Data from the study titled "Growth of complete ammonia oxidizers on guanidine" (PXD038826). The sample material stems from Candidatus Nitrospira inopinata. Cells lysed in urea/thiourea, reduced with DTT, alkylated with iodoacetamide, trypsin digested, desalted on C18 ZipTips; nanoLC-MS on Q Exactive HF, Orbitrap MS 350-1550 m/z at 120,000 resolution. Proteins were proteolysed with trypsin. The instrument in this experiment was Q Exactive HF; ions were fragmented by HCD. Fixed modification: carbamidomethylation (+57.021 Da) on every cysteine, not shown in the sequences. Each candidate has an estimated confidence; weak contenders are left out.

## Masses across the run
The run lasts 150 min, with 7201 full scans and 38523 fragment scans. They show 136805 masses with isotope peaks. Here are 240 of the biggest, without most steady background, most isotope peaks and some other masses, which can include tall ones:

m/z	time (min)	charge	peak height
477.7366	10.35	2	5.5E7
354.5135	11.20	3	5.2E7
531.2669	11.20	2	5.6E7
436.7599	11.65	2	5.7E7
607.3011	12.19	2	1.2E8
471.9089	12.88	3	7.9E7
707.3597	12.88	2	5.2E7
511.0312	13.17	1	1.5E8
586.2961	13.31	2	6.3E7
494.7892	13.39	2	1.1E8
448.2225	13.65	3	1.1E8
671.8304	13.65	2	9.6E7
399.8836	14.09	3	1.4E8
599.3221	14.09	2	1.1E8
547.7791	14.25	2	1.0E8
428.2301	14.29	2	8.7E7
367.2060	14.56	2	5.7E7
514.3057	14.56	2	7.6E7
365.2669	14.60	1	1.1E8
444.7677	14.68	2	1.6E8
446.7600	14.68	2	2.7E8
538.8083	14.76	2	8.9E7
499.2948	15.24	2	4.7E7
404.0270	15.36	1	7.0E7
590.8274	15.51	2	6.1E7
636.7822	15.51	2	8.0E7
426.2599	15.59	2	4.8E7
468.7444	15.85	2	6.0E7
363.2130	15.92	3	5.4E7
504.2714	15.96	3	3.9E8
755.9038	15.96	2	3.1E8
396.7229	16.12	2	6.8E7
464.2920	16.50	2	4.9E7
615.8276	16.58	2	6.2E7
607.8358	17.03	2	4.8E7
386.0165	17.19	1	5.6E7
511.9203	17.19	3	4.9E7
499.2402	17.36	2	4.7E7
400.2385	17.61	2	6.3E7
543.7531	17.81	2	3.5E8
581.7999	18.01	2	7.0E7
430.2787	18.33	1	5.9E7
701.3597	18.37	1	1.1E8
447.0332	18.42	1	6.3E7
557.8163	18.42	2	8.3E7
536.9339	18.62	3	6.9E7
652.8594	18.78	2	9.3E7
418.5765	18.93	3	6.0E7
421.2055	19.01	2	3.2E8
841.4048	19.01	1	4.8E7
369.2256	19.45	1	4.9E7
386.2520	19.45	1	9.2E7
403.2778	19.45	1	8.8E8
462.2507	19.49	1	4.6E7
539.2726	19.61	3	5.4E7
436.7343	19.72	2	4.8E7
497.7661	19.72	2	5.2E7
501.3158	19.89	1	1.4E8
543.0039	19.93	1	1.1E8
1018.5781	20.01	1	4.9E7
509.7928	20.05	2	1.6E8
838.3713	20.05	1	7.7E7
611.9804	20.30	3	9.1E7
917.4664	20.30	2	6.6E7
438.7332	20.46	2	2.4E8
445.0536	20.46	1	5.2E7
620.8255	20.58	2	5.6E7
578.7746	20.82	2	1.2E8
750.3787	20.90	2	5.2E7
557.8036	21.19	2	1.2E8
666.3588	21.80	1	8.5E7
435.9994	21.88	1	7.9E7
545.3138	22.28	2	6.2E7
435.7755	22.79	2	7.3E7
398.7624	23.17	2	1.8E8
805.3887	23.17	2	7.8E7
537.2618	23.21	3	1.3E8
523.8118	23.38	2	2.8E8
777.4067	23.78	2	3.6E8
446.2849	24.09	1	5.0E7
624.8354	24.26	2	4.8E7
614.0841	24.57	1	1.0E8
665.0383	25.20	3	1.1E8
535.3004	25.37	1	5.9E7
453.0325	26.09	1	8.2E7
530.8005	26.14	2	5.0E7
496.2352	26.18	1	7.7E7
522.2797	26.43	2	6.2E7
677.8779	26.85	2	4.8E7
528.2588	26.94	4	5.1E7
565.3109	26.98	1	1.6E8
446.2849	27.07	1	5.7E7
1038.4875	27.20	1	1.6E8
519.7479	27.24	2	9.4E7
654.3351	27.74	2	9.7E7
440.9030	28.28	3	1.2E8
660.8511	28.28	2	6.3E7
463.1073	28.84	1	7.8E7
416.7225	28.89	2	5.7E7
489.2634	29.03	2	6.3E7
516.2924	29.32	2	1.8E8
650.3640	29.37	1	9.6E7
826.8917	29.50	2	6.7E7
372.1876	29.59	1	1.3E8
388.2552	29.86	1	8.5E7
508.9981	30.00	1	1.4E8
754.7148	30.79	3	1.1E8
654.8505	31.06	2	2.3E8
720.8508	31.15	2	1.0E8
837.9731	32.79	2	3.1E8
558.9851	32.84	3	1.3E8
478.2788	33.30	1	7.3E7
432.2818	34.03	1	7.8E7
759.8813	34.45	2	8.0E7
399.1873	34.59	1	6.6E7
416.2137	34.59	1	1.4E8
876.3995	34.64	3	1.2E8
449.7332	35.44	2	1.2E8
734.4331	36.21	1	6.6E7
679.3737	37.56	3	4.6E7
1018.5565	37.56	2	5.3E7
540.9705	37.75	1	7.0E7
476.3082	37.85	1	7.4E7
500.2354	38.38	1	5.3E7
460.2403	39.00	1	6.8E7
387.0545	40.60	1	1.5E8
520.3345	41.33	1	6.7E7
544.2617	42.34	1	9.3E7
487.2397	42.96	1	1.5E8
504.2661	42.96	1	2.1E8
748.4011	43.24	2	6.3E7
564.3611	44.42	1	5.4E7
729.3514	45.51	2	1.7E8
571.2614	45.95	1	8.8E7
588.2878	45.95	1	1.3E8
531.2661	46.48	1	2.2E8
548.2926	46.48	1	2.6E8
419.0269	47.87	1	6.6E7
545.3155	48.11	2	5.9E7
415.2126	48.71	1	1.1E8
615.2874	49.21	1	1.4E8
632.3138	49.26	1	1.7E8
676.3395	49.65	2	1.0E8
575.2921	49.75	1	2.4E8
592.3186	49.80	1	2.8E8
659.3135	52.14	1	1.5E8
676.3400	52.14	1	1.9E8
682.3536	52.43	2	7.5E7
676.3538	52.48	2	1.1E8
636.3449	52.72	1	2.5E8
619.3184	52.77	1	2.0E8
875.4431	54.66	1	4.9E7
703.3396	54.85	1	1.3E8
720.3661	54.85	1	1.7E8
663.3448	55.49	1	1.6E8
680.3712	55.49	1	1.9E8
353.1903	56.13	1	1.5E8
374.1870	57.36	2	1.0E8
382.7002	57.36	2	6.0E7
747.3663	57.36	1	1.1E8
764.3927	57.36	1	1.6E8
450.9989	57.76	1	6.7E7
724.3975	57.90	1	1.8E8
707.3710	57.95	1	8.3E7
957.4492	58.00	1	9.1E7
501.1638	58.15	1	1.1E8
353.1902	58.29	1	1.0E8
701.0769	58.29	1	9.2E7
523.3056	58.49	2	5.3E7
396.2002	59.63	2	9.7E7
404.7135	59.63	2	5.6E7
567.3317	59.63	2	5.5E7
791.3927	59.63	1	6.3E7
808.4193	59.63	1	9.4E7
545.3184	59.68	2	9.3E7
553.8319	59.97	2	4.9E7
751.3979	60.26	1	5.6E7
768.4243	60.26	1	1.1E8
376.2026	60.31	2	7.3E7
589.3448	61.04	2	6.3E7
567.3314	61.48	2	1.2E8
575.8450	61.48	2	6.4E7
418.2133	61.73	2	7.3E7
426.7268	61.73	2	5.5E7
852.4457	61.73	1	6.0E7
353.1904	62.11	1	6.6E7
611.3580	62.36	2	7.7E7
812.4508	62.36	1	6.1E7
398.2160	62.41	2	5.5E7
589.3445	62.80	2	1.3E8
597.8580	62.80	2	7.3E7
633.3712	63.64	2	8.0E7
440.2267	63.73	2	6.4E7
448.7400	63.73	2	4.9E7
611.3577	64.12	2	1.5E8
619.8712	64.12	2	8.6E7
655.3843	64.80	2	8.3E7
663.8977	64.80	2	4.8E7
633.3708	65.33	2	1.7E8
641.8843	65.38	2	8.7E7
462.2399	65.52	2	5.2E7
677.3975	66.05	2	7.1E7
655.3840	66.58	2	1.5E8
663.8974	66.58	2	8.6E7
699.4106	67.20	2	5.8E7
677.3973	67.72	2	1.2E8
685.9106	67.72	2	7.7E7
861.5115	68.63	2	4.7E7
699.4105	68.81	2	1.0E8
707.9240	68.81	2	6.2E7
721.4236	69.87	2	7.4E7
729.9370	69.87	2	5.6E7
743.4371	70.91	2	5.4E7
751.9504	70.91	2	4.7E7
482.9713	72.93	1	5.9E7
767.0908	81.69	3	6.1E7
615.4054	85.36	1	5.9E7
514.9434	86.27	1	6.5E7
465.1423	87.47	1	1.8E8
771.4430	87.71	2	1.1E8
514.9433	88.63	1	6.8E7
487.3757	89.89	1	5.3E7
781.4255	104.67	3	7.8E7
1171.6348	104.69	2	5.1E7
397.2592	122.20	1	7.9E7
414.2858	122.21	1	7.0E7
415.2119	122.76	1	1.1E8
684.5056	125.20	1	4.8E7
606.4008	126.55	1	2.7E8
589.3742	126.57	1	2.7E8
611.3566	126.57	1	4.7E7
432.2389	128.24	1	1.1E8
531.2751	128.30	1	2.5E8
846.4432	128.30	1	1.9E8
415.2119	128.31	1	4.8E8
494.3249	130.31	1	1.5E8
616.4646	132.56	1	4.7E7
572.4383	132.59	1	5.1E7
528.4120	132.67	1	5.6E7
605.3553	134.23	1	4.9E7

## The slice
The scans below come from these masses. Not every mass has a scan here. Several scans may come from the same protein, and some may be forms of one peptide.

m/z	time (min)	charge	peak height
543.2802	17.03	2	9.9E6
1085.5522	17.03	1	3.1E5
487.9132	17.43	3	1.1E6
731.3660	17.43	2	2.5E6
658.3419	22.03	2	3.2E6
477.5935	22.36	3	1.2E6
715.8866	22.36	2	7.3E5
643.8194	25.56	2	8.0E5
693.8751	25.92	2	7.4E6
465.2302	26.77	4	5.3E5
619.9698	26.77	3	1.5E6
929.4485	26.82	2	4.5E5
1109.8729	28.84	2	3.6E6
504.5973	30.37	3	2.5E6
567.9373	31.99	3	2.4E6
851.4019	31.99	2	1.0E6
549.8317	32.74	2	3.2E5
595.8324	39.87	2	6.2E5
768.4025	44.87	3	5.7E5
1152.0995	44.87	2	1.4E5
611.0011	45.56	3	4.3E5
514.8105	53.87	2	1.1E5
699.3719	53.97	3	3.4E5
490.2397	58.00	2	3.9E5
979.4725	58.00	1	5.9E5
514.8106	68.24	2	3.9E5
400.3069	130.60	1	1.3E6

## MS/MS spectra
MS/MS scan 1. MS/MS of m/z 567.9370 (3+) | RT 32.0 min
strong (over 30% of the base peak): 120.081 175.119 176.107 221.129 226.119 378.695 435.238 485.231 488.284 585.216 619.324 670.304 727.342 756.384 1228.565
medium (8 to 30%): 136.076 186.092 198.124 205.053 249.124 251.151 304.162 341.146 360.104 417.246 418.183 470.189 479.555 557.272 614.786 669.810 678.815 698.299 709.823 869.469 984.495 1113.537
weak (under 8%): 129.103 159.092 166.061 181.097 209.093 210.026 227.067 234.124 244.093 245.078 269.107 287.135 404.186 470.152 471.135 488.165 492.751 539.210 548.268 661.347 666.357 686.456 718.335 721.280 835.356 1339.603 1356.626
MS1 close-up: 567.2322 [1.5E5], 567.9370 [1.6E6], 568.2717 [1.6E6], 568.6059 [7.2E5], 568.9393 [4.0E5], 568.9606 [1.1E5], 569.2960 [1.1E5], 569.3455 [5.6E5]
Call: FTPQDEDIHMAIER (confidence 99%)
Annotation:
ion	m/z
imm(F)	120.081
y1	175.119
internal-PQ-CO	198.124
a2	221.129
internal-PQ	226.119
internal-DE-H2O	227.067
internal-QD	244.093
internal-DE	245.078
b2	249.124
internal-IH	251.151
internal-HM	269.107
y2-NH3	287.135
y2	304.162
internal-PQD	341.146
internal-DED	360.104
y6²⁺	378.695
y3	417.246
y7²⁺	435.238
internal-PQDE	470.189
y12³⁺	485.231
internal-QDED	488.165
y4	488.284
y8²⁺	492.751
y9-H2O²⁺	548.268
y9²⁺	557.272
internal-PQDED	585.216
y10²⁺	614.786
y5	619.324
y11-H2O²⁺	669.810
y11-NH3²⁺	670.304
y11²⁺	678.815
internal-PQDEDI	698.299
y12-H2O²⁺	718.335
y12²⁺	727.342
y6	756.384
y7	869.469
y8	984.495
y9	1113.537
y10	1228.565
y11-NH3	1339.603
y11	1356.626

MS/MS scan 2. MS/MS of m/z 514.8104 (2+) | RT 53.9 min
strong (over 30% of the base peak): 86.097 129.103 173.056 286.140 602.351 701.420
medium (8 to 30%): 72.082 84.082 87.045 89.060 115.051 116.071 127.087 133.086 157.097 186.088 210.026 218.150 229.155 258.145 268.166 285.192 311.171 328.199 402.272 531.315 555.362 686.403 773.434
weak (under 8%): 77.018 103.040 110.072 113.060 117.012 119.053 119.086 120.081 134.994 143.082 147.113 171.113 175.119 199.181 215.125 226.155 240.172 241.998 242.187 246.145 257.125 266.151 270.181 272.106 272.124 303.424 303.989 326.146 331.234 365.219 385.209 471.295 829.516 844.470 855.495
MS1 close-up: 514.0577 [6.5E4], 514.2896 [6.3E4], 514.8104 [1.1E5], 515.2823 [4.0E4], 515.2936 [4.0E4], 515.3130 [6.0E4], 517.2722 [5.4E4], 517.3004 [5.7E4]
Call: no reliable match

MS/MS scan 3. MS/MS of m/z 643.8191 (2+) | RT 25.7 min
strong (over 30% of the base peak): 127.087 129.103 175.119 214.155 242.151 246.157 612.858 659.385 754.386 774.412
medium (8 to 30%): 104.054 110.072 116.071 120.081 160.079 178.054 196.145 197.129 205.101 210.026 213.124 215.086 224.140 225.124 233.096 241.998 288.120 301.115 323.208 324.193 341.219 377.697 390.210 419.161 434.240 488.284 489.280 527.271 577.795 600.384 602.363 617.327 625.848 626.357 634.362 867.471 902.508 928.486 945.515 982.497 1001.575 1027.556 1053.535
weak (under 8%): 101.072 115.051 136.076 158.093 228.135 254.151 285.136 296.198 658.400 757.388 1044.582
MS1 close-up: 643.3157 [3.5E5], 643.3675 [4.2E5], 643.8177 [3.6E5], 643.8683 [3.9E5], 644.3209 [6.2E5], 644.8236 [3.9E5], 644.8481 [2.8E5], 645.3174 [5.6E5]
Call: MTADLHELEAR with an M+1 precursor (confidence 99%)
Annotation:
ion	m/z
imm(M)	104.054
imm(H)	110.072
y1-NH3	158.093
y1	175.119
a2	205.101
b2-H2O	215.086
b2	233.096
y2	246.157
internal-TAD	288.120
y6²⁺	377.697
b4	419.161
y7²⁺	434.240
y4	488.284
y9²⁺	527.271
y10²⁺	577.795
y5	617.327
y6	754.386
y7	867.471
y8	982.497
y9	1053.535

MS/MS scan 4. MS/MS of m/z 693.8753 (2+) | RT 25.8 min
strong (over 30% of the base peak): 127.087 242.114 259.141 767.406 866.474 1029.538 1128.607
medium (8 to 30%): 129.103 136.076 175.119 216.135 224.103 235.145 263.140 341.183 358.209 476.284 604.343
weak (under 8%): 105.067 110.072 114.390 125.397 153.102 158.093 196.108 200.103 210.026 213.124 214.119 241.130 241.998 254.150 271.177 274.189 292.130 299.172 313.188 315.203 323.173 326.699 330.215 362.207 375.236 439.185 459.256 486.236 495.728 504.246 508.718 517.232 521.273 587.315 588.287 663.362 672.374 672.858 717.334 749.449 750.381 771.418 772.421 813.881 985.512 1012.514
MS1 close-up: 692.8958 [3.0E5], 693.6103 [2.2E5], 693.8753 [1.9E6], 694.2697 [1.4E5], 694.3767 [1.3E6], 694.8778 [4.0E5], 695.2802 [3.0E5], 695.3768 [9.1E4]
Call: SK(carb)VYVYQTTVR (confidence 85%) or none of these (confidence 15%)
Annotation:
ion	m/z
imm(Y)	136.076
y1-NH3	158.093
y1	175.119
internal-VY-CO	235.145
b2-H2O	241.130
b2-NH3	242.114
b2	259.141
internal-VY	263.140
internal-K(carb)V	271.177
y2	274.189
internal-YQ	292.130
a3	330.215
b3-NH3	341.183
b3	358.209
internal-VYV	362.207
y3	375.236
y4-NH3	459.256
y4	476.284
b4-NH3	504.246
b4	521.273
y5-NH3	587.315
y5	604.343
y6-NH3	750.381
y6	767.406
y7	866.474
b8	1012.514
y8	1029.538
y9	1128.607

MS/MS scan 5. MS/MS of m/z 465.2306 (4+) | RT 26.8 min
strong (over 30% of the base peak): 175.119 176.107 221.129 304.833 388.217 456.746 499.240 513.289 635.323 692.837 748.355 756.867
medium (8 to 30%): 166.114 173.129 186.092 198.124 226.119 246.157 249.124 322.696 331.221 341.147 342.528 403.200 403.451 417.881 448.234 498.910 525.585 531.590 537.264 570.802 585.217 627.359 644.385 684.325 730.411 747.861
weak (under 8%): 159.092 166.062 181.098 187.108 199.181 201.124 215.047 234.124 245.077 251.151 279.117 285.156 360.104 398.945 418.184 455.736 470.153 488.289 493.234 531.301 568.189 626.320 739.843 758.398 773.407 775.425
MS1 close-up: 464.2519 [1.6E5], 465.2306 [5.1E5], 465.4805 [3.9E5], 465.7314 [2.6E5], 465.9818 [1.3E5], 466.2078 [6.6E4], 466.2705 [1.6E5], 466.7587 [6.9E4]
Relative to scan 1, this peptide measures about 156.10 Da heavier. Recurring here: that scan's b2 and y1. Moved by the same mass, divided by the ion's charge: that scan's y4 to 644.385 (y5 here), y5 to 775.425 (y6 here), y6²⁺ to 456.746 (y7²⁺ here), y7²⁺ to 513.289 (y8²⁺ here), y8²⁺ to 570.802 (y9²⁺ here).
Call: FTPQDEDIHMAIERR (confidence 99%)
Annotation:
ion	m/z
y2²⁺	166.114
y1	175.119
internal-PQ-CO	198.124
a2	221.129
internal-PQ	226.119
internal-DE	245.077
b2	249.124
internal-IH	251.151
y7³⁺	304.833
y5²⁺	322.696
y2	331.221
internal-PQD	341.147
y8³⁺	342.528
internal-DED	360.104
y6²⁺	388.217
y13⁴⁺	403.200
y13⁴⁺ iso1	403.451
y7-NH3²⁺	448.234
y7²⁺	456.746
y8²⁺	513.289
y13³⁺	537.264
y9²⁺	570.802
internal-PQDED	585.217
y10-H2O²⁺	626.320
y5-NH3	627.359
y10²⁺	635.323
y5	644.385
y11-NH3²⁺	684.325
y11²⁺	692.837
y12-H2O²⁺	747.861
y12-NH3²⁺	748.355
y12²⁺	756.867
y6-NH3	758.398
y6	775.425

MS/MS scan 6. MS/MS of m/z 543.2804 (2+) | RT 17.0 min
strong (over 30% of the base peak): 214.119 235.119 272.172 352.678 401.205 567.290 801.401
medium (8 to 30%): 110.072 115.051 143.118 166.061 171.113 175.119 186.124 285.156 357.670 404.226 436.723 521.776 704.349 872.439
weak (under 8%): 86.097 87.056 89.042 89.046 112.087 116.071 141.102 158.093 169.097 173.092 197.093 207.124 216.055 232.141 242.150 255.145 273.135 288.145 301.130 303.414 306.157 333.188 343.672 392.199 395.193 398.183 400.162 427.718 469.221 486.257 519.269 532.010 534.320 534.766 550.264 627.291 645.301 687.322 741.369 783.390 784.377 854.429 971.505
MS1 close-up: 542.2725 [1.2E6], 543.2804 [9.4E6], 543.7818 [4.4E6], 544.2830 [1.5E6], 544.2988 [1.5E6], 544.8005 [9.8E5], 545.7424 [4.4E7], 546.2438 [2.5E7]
Call: (carb)-AVAPHYATGR (confidence 90%)
Annotation:
ion	m/z
a1	87.056
imm(H)	110.072
imm(R-NH3)	112.087
b1	115.051
internal-AP-CO	141.102
internal-VA-CO	143.118
y1-NH3	158.093
internal-AP	169.097
internal-VA	171.113
internal-AT	173.092
y1	175.119
a2	186.124
internal-PH-CO	207.124
b2	214.119
y2	232.141
internal-PH	235.119
internal-HY-CO	273.135
b3	285.156
internal-HY	301.130
internal-APH	306.157
y3	333.188
y6-H2O²⁺	343.672
y6²⁺	352.678
y7-H2O²⁺	392.199
internal-PHY	398.183
y7²⁺	401.205
y4	404.226
y8²⁺	436.723
internal-APHY	469.221
y9²⁺	486.257
b5	519.269
precursor-NH3²⁺	534.766
y5-NH3	550.264
y5	567.290
internal-PHYATG	627.291
y6-NH3	687.322
y6	704.349
y7-H2O	783.390
y7-NH3	784.377
y7	801.401
y8	872.439
y9	971.505

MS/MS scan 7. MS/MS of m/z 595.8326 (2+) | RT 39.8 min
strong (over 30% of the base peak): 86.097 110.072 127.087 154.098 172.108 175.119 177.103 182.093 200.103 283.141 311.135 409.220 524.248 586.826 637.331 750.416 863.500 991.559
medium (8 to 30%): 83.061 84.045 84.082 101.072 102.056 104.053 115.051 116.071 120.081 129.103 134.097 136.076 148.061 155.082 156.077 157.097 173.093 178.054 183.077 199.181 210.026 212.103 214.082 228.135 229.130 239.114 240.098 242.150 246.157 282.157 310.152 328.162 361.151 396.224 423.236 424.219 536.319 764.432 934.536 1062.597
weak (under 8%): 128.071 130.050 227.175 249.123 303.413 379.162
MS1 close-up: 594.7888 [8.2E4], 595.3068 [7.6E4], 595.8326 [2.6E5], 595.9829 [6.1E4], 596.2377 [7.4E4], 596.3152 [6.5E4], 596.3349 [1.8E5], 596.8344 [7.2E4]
Call: QAGALLLDYAR (confidence 99%)
Annotation:
ion	m/z
imm(Q-NH3)	84.045
imm(L/I)	86.097
a1	101.072
imm(Y)	136.076
a2	172.108
y1	175.119
b2-H2O	182.093
b2-NH3	183.077
internal-LL-CO	199.181
b2	200.103
internal-LL	227.175
a3	229.130
b3-H2O	239.114
b3-NH3	240.098
internal-GAL	242.150
y2	246.157
b4-H2O	310.152
b4-NH3	311.135
b4	328.162
y3	409.220
b5-H2O	423.236
b5-NH3	424.219
y4	524.248
b6-H2O	536.319
precursor-H2O²⁺	586.826
y5	637.331
y6	750.416
b8-H2O	764.432
y7	863.500
y8	934.536
y9	991.559
y10	1062.597

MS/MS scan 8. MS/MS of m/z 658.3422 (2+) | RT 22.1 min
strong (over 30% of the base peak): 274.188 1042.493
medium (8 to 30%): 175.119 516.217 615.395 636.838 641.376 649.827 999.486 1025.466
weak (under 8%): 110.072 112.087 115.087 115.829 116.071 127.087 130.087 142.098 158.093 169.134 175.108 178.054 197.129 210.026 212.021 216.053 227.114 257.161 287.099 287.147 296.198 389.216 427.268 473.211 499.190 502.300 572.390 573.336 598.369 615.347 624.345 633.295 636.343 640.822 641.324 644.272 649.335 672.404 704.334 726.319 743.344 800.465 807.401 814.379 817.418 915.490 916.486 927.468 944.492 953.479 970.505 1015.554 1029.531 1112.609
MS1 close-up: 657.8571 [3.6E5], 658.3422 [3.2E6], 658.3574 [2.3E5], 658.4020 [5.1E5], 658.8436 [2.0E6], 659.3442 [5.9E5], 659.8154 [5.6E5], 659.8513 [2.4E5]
Call: (carb)-SRNDQVALDVR (confidence 85%) or none of these (confidence 15%)
Annotation:
ion	m/z
imm(R-NH3)	112.087
y1-NH3	158.093
y1	175.119
y2-NH3	257.161
y2	274.188
b2	287.147
y3	389.216
b4-NH3	499.190
y4	502.300
b4	516.217
y5	573.336
b5	644.272
precursor-H2O²⁺	649.335
precursor-NH3²⁺	649.827
y6	672.404
b6-NH3	726.319
b6	743.344
y7	800.465
b7	814.379
y8	915.490
b8	927.468
b9-NH3	1025.466
y9	1029.531
b9	1042.493

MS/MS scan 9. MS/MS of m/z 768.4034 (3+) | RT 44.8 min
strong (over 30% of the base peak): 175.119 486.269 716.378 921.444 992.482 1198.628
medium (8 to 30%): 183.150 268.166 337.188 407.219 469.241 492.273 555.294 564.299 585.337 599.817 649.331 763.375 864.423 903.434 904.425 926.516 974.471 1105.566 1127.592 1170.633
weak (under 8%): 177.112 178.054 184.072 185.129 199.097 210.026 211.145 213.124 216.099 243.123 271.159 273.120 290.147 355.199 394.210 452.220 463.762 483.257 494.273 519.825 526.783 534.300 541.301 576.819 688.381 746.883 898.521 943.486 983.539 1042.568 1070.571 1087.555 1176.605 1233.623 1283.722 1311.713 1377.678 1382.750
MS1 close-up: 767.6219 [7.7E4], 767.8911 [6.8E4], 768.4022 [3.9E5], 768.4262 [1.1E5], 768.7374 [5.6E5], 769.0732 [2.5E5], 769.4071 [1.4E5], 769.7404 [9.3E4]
Call: TRLDVMPLGSGALAGTNYPVDR (confidence 99%)
Annotation:
ion	m/z
y1	175.119
internal-PL-CO	183.150
internal-AL	185.129
internal-PL	211.145
internal-TN	216.099
internal-PLG	268.166
y2-NH3	273.120
y2	290.147
internal-PLGS	355.199
b7²⁺	407.219
y8-H2O²⁺	452.220
b8²⁺	463.762
b4-NH3	469.241
internal-PLGSGA	483.257
b4	486.269
b9²⁺	492.273
b10-H2O²⁺	526.783
b11-H2O²⁺	555.294
b11²⁺	564.299
b5	585.337
b12²⁺	599.817
y5	649.331
a6	688.381
b6	716.378
y6	763.375
y7	864.423
a8	898.521
y8-H2O	903.434
y8-NH3	904.425
y8	921.444
b8	926.516
y9-H2O	974.471
b9	983.539
y9	992.482
a10	1042.568
b10	1070.571
y10-H2O	1087.555
y10	1105.566
b11	1127.592
a12	1170.633
y11	1176.605
b12	1198.628
y12	1233.623
a13	1283.722
b13	1311.713
y14	1377.678
b14	1382.750

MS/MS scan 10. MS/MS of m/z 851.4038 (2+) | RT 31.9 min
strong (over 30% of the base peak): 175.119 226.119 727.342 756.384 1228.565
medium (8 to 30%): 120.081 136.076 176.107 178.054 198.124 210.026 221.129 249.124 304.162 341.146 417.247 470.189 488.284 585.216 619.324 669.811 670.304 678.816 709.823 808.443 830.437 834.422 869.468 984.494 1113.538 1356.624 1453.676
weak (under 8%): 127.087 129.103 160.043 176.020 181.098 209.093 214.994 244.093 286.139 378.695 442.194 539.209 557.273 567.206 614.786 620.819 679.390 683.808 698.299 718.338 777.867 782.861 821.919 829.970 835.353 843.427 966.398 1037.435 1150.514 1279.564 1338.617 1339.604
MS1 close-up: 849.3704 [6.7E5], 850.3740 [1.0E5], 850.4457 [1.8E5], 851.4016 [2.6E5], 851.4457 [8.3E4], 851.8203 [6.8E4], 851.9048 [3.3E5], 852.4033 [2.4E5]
Same neutral mass as scan 1, at another charge and at about the same time. The peaks in common include scan 1's y8, y9, y9²⁺, y10, y10²⁺, y11, y11²⁺ and y12²⁺.
Call: FTPQDEDIHMAIER (confidence 99%)
Annotation:
ion	m/z
imm(F)	120.081
y1	175.119
internal-PQ-CO	198.124
a2	221.129
internal-PQ	226.119
internal-QD	244.093
b2	249.124
y2	304.162
internal-PQD	341.146
y3	417.247
internal-TPQD	442.194
internal-PQDE	470.189
y4	488.284
y9²⁺	557.273
internal-PQDED	585.216
y10²⁺	614.786
y5	619.324
y11-H2O²⁺	669.811
y11-NH3²⁺	670.304
y11²⁺	678.816
internal-PQDEDI	698.299
y12-H2O²⁺	718.338
y12²⁺	727.342
y6	756.384
y13²⁺	777.867
y7	869.468
y8	984.494
y9	1113.538
y10	1228.565
y11-H2O	1338.617
y11-NH3	1339.604
y11	1356.624
y12	1453.676

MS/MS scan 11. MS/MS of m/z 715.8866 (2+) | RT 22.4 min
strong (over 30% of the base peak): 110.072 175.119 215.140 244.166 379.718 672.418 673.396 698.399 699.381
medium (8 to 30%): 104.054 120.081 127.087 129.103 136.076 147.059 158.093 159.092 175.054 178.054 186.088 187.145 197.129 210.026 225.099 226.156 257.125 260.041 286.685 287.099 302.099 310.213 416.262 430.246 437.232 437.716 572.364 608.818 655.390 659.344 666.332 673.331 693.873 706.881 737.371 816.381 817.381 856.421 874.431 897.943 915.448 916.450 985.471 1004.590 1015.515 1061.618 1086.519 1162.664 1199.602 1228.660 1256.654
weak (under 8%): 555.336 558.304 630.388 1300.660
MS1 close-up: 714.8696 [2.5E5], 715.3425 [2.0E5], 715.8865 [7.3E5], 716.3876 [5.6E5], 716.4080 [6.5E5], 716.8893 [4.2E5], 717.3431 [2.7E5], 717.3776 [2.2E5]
Call: ITITEDADRQLR (confidence 99%)
Annotation:
ion	m/z
y1-NH3	158.093
y1	175.119
a2	187.145
b2-H2O	197.129
b2	215.140
internal-DAD	302.099
b3-H2O	310.213
y6²⁺	379.718
y3	416.262
y7²⁺	437.232
y4-NH3	555.336
y4	572.364
y10²⁺	608.818
y11²⁺	659.344
precursor-H2O²⁺	706.881
y7-NH3	856.421
y8-NH3	985.471
b9	1015.515
y9-NH3	1086.519
y10-NH3	1199.602
a11	1228.660
b11	1256.654
y11-NH3	1300.660

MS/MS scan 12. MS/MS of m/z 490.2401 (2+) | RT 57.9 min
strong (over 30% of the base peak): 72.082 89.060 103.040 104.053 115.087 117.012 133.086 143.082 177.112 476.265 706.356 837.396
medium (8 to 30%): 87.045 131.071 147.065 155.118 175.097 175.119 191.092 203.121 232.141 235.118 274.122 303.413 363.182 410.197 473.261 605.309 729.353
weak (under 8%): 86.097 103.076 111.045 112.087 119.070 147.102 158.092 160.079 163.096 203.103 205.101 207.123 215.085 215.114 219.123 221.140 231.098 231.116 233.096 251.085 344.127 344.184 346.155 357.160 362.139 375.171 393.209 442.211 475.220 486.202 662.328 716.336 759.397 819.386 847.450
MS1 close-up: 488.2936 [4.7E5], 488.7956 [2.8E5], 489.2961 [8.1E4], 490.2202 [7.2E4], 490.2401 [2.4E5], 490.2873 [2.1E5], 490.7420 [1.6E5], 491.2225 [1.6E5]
Call: (carb)-VMTELMGR (confidence 90%)
Annotation:
ion	m/z
imm(V)	72.082
imm(L/I)	86.097
imm(M)	104.053
imm(R-NH3)	112.087
a1	115.087
b1	143.082
y1-NH3	158.092
y1	175.119
internal-TE-CO	203.103
internal-MT-CO	205.101
internal-MT-H2O	215.085
y2-NH3	215.114
internal-TE	231.098
y2	232.141
internal-MT	233.096
b2	274.122
internal-MTE-H2O	344.127
internal-TEL	344.184
y3-NH3	346.155
b3-H2O	357.160
internal-MTE	362.139
y3	363.182
b3	375.171
y7-H2O²⁺	410.197
internal-MTEL	475.220
y4	476.265
b4-H2O	486.202
y5	605.309
y6	706.356
y7-H2O	819.386
y7	837.396

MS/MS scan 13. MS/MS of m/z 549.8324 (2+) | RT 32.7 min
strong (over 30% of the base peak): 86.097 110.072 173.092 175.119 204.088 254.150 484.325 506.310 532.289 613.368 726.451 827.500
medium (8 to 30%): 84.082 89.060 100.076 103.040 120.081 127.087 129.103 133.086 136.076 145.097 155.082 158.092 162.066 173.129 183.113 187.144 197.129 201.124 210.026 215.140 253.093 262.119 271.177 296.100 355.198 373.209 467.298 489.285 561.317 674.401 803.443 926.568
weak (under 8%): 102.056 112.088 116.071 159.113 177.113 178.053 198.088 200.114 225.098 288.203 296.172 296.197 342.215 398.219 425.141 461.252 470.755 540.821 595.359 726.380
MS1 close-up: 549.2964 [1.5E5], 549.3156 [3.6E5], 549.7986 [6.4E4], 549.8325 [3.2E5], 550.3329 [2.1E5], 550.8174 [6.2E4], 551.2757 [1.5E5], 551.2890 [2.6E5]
Call: ATVTLEPVIR (confidence 99%)
Annotation:
ion	m/z
imm(L/I)	86.097
imm(E)	102.056
imm(R-NH3)	112.088
a2	145.097
b2-H2O	155.082
y1-NH3	158.092
b2	173.092
internal-TV-CO	173.129
y1	175.119
internal-TV-H2O	183.113
internal-TL-CO	187.144
internal-PV	197.129
internal-TV	201.124
internal-TL	215.140
b3-H2O	254.150
y2-NH3	271.177
y2	288.203
b4-H2O	355.198
b4	373.209
y4-NH3	467.298
y4	484.325
precursor-H2O²⁺	540.821
y5-H2O	595.359
y5	613.368
y6	726.451
y7	827.500
y8	926.568

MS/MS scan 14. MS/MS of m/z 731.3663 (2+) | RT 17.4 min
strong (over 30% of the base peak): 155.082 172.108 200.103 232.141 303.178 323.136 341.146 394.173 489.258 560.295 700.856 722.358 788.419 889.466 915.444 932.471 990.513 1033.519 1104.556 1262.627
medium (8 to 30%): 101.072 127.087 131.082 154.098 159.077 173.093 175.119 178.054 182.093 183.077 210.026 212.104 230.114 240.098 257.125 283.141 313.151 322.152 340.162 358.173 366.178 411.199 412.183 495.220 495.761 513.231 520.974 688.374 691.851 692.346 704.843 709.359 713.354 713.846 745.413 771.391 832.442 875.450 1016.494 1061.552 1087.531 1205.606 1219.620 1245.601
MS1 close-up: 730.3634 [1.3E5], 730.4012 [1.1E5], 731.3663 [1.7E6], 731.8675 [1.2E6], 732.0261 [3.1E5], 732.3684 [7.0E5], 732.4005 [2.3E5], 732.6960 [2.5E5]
Call: QAGTATGSGK(carb)AWAGR (confidence 90%)
Annotation:
ion	m/z
a1	101.072
internal-GT-CO	131.082
internal-TA-H2O	155.082
internal-GT	159.077
a2	172.108
internal-TA	173.093
y1	175.119
b2-H2O	182.093
b2-NH3	183.077
b2	200.103
internal-AGT-H2O	212.104
internal-AGT	230.114
y2	232.141
b3-NH3	240.098
b3	257.125
y3	303.178
b4-H2O	340.162
b4-NH3	341.146
b4	358.173
b5-H2O	411.199
b5-NH3	412.183
y4	489.258
b6-NH3	513.231
y5	560.295
precursor-H2O²⁺	722.358
y7-NH3	771.391
y7	788.419
y8	875.450
y9-NH3	915.444
y9	932.471
y10-NH3	1016.494
y10	1033.519
y11-NH3	1087.531
y11	1104.556
y12	1205.606
y13-NH3	1245.601
y13	1262.627

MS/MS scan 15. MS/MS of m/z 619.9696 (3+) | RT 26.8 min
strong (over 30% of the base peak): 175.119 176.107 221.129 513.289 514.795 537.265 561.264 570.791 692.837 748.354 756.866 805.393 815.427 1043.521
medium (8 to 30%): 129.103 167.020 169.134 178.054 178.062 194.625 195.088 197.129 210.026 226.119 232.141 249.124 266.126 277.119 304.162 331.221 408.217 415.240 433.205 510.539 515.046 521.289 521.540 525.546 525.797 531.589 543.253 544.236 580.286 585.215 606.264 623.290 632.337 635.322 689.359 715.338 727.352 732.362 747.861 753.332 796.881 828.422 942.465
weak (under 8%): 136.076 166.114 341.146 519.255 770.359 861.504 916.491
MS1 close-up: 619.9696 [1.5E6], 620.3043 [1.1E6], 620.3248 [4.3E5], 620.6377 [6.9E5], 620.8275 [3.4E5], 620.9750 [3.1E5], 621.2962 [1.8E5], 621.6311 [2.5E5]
Same neutral mass as scan 5, in a different charge state and at about the same time. The peaks in common include scan 5's y1, y2, y2²⁺, y8²⁺, y10²⁺, y11²⁺, y12²⁺ and y13³⁺.
Call: FTPQDEDIHMAIERR (confidence 99%)
Annotation:
ion	m/z
y2²⁺	166.114
y1	175.119
a2	221.129
b2	249.124
y2	331.221
internal-PQD	341.146
y8²⁺	513.289
y13³⁺	537.265
internal-PQDED	585.215
y10²⁺	635.322
y11²⁺	692.837
y12-H2O²⁺	747.861
y12-NH3²⁺	748.354
y12²⁺	756.866
y13-NH3²⁺	796.881
y13²⁺	805.393

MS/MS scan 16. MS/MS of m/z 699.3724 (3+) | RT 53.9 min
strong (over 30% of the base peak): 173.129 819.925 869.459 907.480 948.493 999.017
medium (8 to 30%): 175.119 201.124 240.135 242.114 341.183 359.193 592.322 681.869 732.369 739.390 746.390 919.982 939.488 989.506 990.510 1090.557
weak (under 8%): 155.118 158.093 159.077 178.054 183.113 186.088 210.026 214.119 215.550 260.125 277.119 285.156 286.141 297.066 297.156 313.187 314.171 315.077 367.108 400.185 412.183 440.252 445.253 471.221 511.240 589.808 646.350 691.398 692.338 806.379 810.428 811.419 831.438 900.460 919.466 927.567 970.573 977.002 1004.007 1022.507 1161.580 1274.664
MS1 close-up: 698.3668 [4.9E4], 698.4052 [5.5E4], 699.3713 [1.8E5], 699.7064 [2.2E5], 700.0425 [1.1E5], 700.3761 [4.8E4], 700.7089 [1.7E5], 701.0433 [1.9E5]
Call: VTGTVFEALRDPAFFAQAR (confidence 99%)
Annotation:
ion	m/z
y1-NH3	158.093
internal-TG	159.077
a2	173.129
y1	175.119
b2-H2O	183.113
b2	201.124
b3-H2O	240.135
internal-TGT-H2O	242.114
internal-TGT	260.125
internal-FE	277.119
internal-EAL	314.171
b4-H2O	341.183
b4	359.193
b5-H2O	440.252
y4	445.253
y10²⁺	589.808
y5	592.322
y11²⁺	646.350
y12²⁺	681.869
y6	739.390
y13²⁺	746.390
y7	810.428
y14-NH3²⁺	811.419
y14²⁺	819.925
y15²⁺	869.459
y8	907.480
y16²⁺	919.982
y17-H2O²⁺	939.488
y17²⁺	948.493
y18-NH3²⁺	990.510
y18²⁺	999.017
y9	1022.507
y10-NH3	1161.580
y11-NH3	1274.664

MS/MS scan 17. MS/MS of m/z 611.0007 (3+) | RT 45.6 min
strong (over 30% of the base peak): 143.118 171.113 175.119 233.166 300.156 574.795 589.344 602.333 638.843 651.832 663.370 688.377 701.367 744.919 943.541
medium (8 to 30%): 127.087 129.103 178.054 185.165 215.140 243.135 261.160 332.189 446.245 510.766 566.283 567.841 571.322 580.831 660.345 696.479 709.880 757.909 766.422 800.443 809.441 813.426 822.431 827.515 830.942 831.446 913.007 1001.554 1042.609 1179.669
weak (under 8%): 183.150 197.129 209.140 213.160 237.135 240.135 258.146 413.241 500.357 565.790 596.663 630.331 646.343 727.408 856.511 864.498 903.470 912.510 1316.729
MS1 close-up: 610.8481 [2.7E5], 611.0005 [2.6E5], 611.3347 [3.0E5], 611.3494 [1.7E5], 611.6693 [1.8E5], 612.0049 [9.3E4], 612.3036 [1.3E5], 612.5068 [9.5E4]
Call: GLELVK(carb)QELDQGRFR (confidence 85%) or none of these (confidence 15%)
Annotation:
ion	m/z
a2	143.118
b2	171.113
y1	175.119
internal-LV-CO	185.165
internal-LV	213.160
internal-LE-CO	215.140
internal-LE	243.135
b3	300.156
y5²⁺	332.189
b4	413.241
y7²⁺	446.245
y8²⁺	510.766
y9-H2O²⁺	565.790
y9-NH3²⁺	566.283
y9²⁺	574.795
y5-NH3	646.343
y10-NH3²⁺	651.832
y10²⁺	660.345
y5	663.370
y11-NH3²⁺	701.367
y11²⁺	709.880
y12-NH3²⁺	757.909
y12²⁺	766.422
y13-NH3²⁺	822.431
y13²⁺	830.942
y13²⁺ iso1	831.446

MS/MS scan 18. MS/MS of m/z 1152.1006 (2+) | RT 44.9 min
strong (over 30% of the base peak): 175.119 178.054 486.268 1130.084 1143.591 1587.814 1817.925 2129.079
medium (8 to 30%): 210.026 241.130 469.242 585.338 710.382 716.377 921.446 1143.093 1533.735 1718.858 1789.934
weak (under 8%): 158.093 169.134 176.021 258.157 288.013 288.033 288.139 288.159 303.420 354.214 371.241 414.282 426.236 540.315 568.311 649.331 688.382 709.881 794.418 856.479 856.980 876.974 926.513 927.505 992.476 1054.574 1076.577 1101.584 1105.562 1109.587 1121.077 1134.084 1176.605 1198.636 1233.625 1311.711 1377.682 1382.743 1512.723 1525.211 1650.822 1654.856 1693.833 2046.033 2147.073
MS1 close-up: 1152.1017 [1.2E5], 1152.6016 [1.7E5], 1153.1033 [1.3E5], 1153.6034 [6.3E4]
Same neutral mass as scan 9, in a different charge state and at about the same time. Shared peaks include scan 9's y1, y5, y8, y9, y10, y11, y12 and y14.
Call: TRLDVMPLGSGALAGTNYPVDR (confidence 99%)
Annotation:
ion	m/z
y1-NH3	158.093
y1	175.119
b2-NH3	241.130
b2	258.157
b3-NH3	354.214
b3	371.241
b4-NH3	469.242
b4	486.268
b5-NH3	568.311
b5	585.338
y5	649.331
a6	688.382
b6	716.377
y16²⁺	794.418
y8	921.446
b8	926.513
y9	992.476
y21²⁺	1101.584
y10	1105.562
b11-H2O	1109.587
precursor-H2O²⁺	1143.093
precursor-NH3²⁺	1143.591
y11	1176.605
b12	1198.636
y12	1233.625
b13	1311.711
y14	1377.682
b14	1382.743
y16	1587.814
b17	1654.856
y17	1718.858
a18	1789.934
b18	1817.925
y20	2046.033
b21	2129.079

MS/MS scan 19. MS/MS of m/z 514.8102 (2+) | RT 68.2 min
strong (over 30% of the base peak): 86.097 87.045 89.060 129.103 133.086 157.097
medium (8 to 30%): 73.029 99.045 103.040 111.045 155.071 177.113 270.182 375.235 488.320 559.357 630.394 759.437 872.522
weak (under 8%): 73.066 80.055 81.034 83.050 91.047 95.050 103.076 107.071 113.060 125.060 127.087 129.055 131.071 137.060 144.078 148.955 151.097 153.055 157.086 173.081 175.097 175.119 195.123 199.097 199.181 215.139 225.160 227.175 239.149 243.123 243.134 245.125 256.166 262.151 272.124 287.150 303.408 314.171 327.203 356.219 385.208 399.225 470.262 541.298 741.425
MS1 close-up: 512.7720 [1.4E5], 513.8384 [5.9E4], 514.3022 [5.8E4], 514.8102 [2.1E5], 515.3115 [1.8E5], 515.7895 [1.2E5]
Call: (carb)-ILEAAILSR (confidence 90%)
Annotation:
ion	m/z
imm(L/I)	86.097
a1	129.103
b1	157.097
y1	175.119
internal-IL-CO	199.181
internal-LE-CO	215.139
internal-IL	227.175
internal-LE	243.134
y2-NH3	245.125
internal-AAI	256.166
y2	262.151
b2	270.182
internal-EAA	272.124
internal-LEA	314.171
y3	375.235
internal-LEAA	385.208
b3	399.225
b4	470.262
y4	488.320
b5	541.298
y5	559.357
y6	630.394
y7-H2O	741.425
y7	759.437
y8	872.522

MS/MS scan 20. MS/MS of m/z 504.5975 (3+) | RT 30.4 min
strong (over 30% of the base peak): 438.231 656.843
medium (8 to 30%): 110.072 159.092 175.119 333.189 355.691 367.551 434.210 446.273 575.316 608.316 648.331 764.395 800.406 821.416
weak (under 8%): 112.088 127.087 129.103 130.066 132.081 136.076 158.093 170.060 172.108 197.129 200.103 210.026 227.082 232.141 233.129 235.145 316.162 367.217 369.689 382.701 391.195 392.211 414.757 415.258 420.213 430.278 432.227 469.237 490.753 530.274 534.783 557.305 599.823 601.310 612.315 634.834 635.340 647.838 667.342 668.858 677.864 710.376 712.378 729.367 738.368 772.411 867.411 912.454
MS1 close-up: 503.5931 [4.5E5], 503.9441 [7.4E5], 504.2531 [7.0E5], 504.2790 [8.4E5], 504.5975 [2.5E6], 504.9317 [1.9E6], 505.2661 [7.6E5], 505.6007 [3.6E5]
Call: (carb)-GVPFREAHEITGR (confidence 85%) or none of these (confidence 15%)
Annotation:
ion	m/z
imm(H)	110.072
imm(R-NH3)	112.088
y1-NH3	158.093
a2	172.108
y1	175.119
internal-VP	197.129
b2	200.103
y2	232.141
y3-NH3	316.162
y3	333.189
y7²⁺	392.211
y11³⁺	438.231
y4	446.273
b8²⁺	469.237
internal-PFRE	530.274
y9²⁺	534.783
y5-H2O	557.305
y5	575.316
internal-PFREA	601.310
y10²⁺	608.316
y11-H2O²⁺	647.838
y11-NH3²⁺	648.331
y11²⁺	656.843
y6	712.378
b6	729.367
internal-PFREAH	738.368
a7	772.411
b7	800.406
y8	912.454

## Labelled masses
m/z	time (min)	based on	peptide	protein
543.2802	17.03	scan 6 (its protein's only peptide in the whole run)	(carb)-AVAPHYATGR	rpsI (rests on one peptide)
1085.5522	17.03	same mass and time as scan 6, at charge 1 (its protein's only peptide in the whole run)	(carb)-AVAPHYATGR	rpsI (rests on one peptide)
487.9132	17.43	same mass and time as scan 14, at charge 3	QAGTATGSGK(carb)AWAGR	argH
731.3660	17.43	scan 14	QAGTATGSGK(carb)AWAGR	argH
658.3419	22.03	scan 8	(carb)-SRNDQVALDVR	argH
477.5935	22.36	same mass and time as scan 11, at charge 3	ITITEDADRQLR	Plasmid stabilization system (A0A0S4KPN5)
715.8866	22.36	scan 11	ITITEDADRQLR	Plasmid stabilization system (A0A0S4KPN5)
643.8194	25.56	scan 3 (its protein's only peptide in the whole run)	MTADLHELEAR with an M+1 precursor	prfB (rests on one peptide)
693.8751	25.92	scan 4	SK(carb)VYVYQTTVR	Putative Peroxiredoxin OsmC (A0A0S4KR12)
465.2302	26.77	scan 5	FTPQDEDIHMAIERR	argH
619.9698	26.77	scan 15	FTPQDEDIHMAIERR	argH
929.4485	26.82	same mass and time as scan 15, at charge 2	FTPQDEDIHMAIERR	argH
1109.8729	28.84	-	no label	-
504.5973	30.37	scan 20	(carb)-GVPFREAHEITGR	argH
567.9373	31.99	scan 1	FTPQDEDIHMAIER	argH
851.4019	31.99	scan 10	FTPQDEDIHMAIER	argH
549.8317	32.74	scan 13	ATVTLEPVIR	Putative Peroxiredoxin OsmC (A0A0S4KR12)
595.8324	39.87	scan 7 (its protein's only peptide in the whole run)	QAGALLLDYAR	suhB (rests on one peptide)
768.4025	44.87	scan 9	TRLDVMPLGSGALAGTNYPVDR	argH
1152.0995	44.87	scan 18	TRLDVMPLGSGALAGTNYPVDR	argH
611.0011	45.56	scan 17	GLELVK(carb)QELDQGRFR	argH
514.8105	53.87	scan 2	no label	-
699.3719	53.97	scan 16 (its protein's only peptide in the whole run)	VTGTVFEALRDPAFFAQAR	DUF2442 domain-containing protein (A0A0S4KM31) (rests on one peptide)
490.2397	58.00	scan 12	(carb)-VMTELMGR	argH
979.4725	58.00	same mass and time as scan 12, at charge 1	(carb)-VMTELMGR	argH
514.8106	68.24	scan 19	(carb)-ILEAAILSR	Plasmid stabilization system (A0A0S4KPN5)
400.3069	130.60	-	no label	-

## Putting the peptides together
- Scans 1, 5, 8, 9, 10, 12, 14, 15, 17, 18 and 20: 8 peptides of Argininosuccinate lyase (argH, A0A0S4KSE4, Candidatus Nitrospira). These scans cover residues 7-21, 75-104, 121-131, 201-222, 354-361 and 391-403 of its 470 residues.
- Scans 4 and 13: 2 peptides of Putative Peroxiredoxin OsmC (NITINOP_0649, A0A0S4KR12, Candidatus Nitrospira). These scans cover residues 5-15 and 135-144 of its 144 residues.
- Scans 11 and 19: 2 peptides of Plasmid stabilization system (NITINOP_0158, A0A0S4KPN5, Candidatus Nitrospira). These scans cover residues 5-16 and 25-33 of its 114 residues.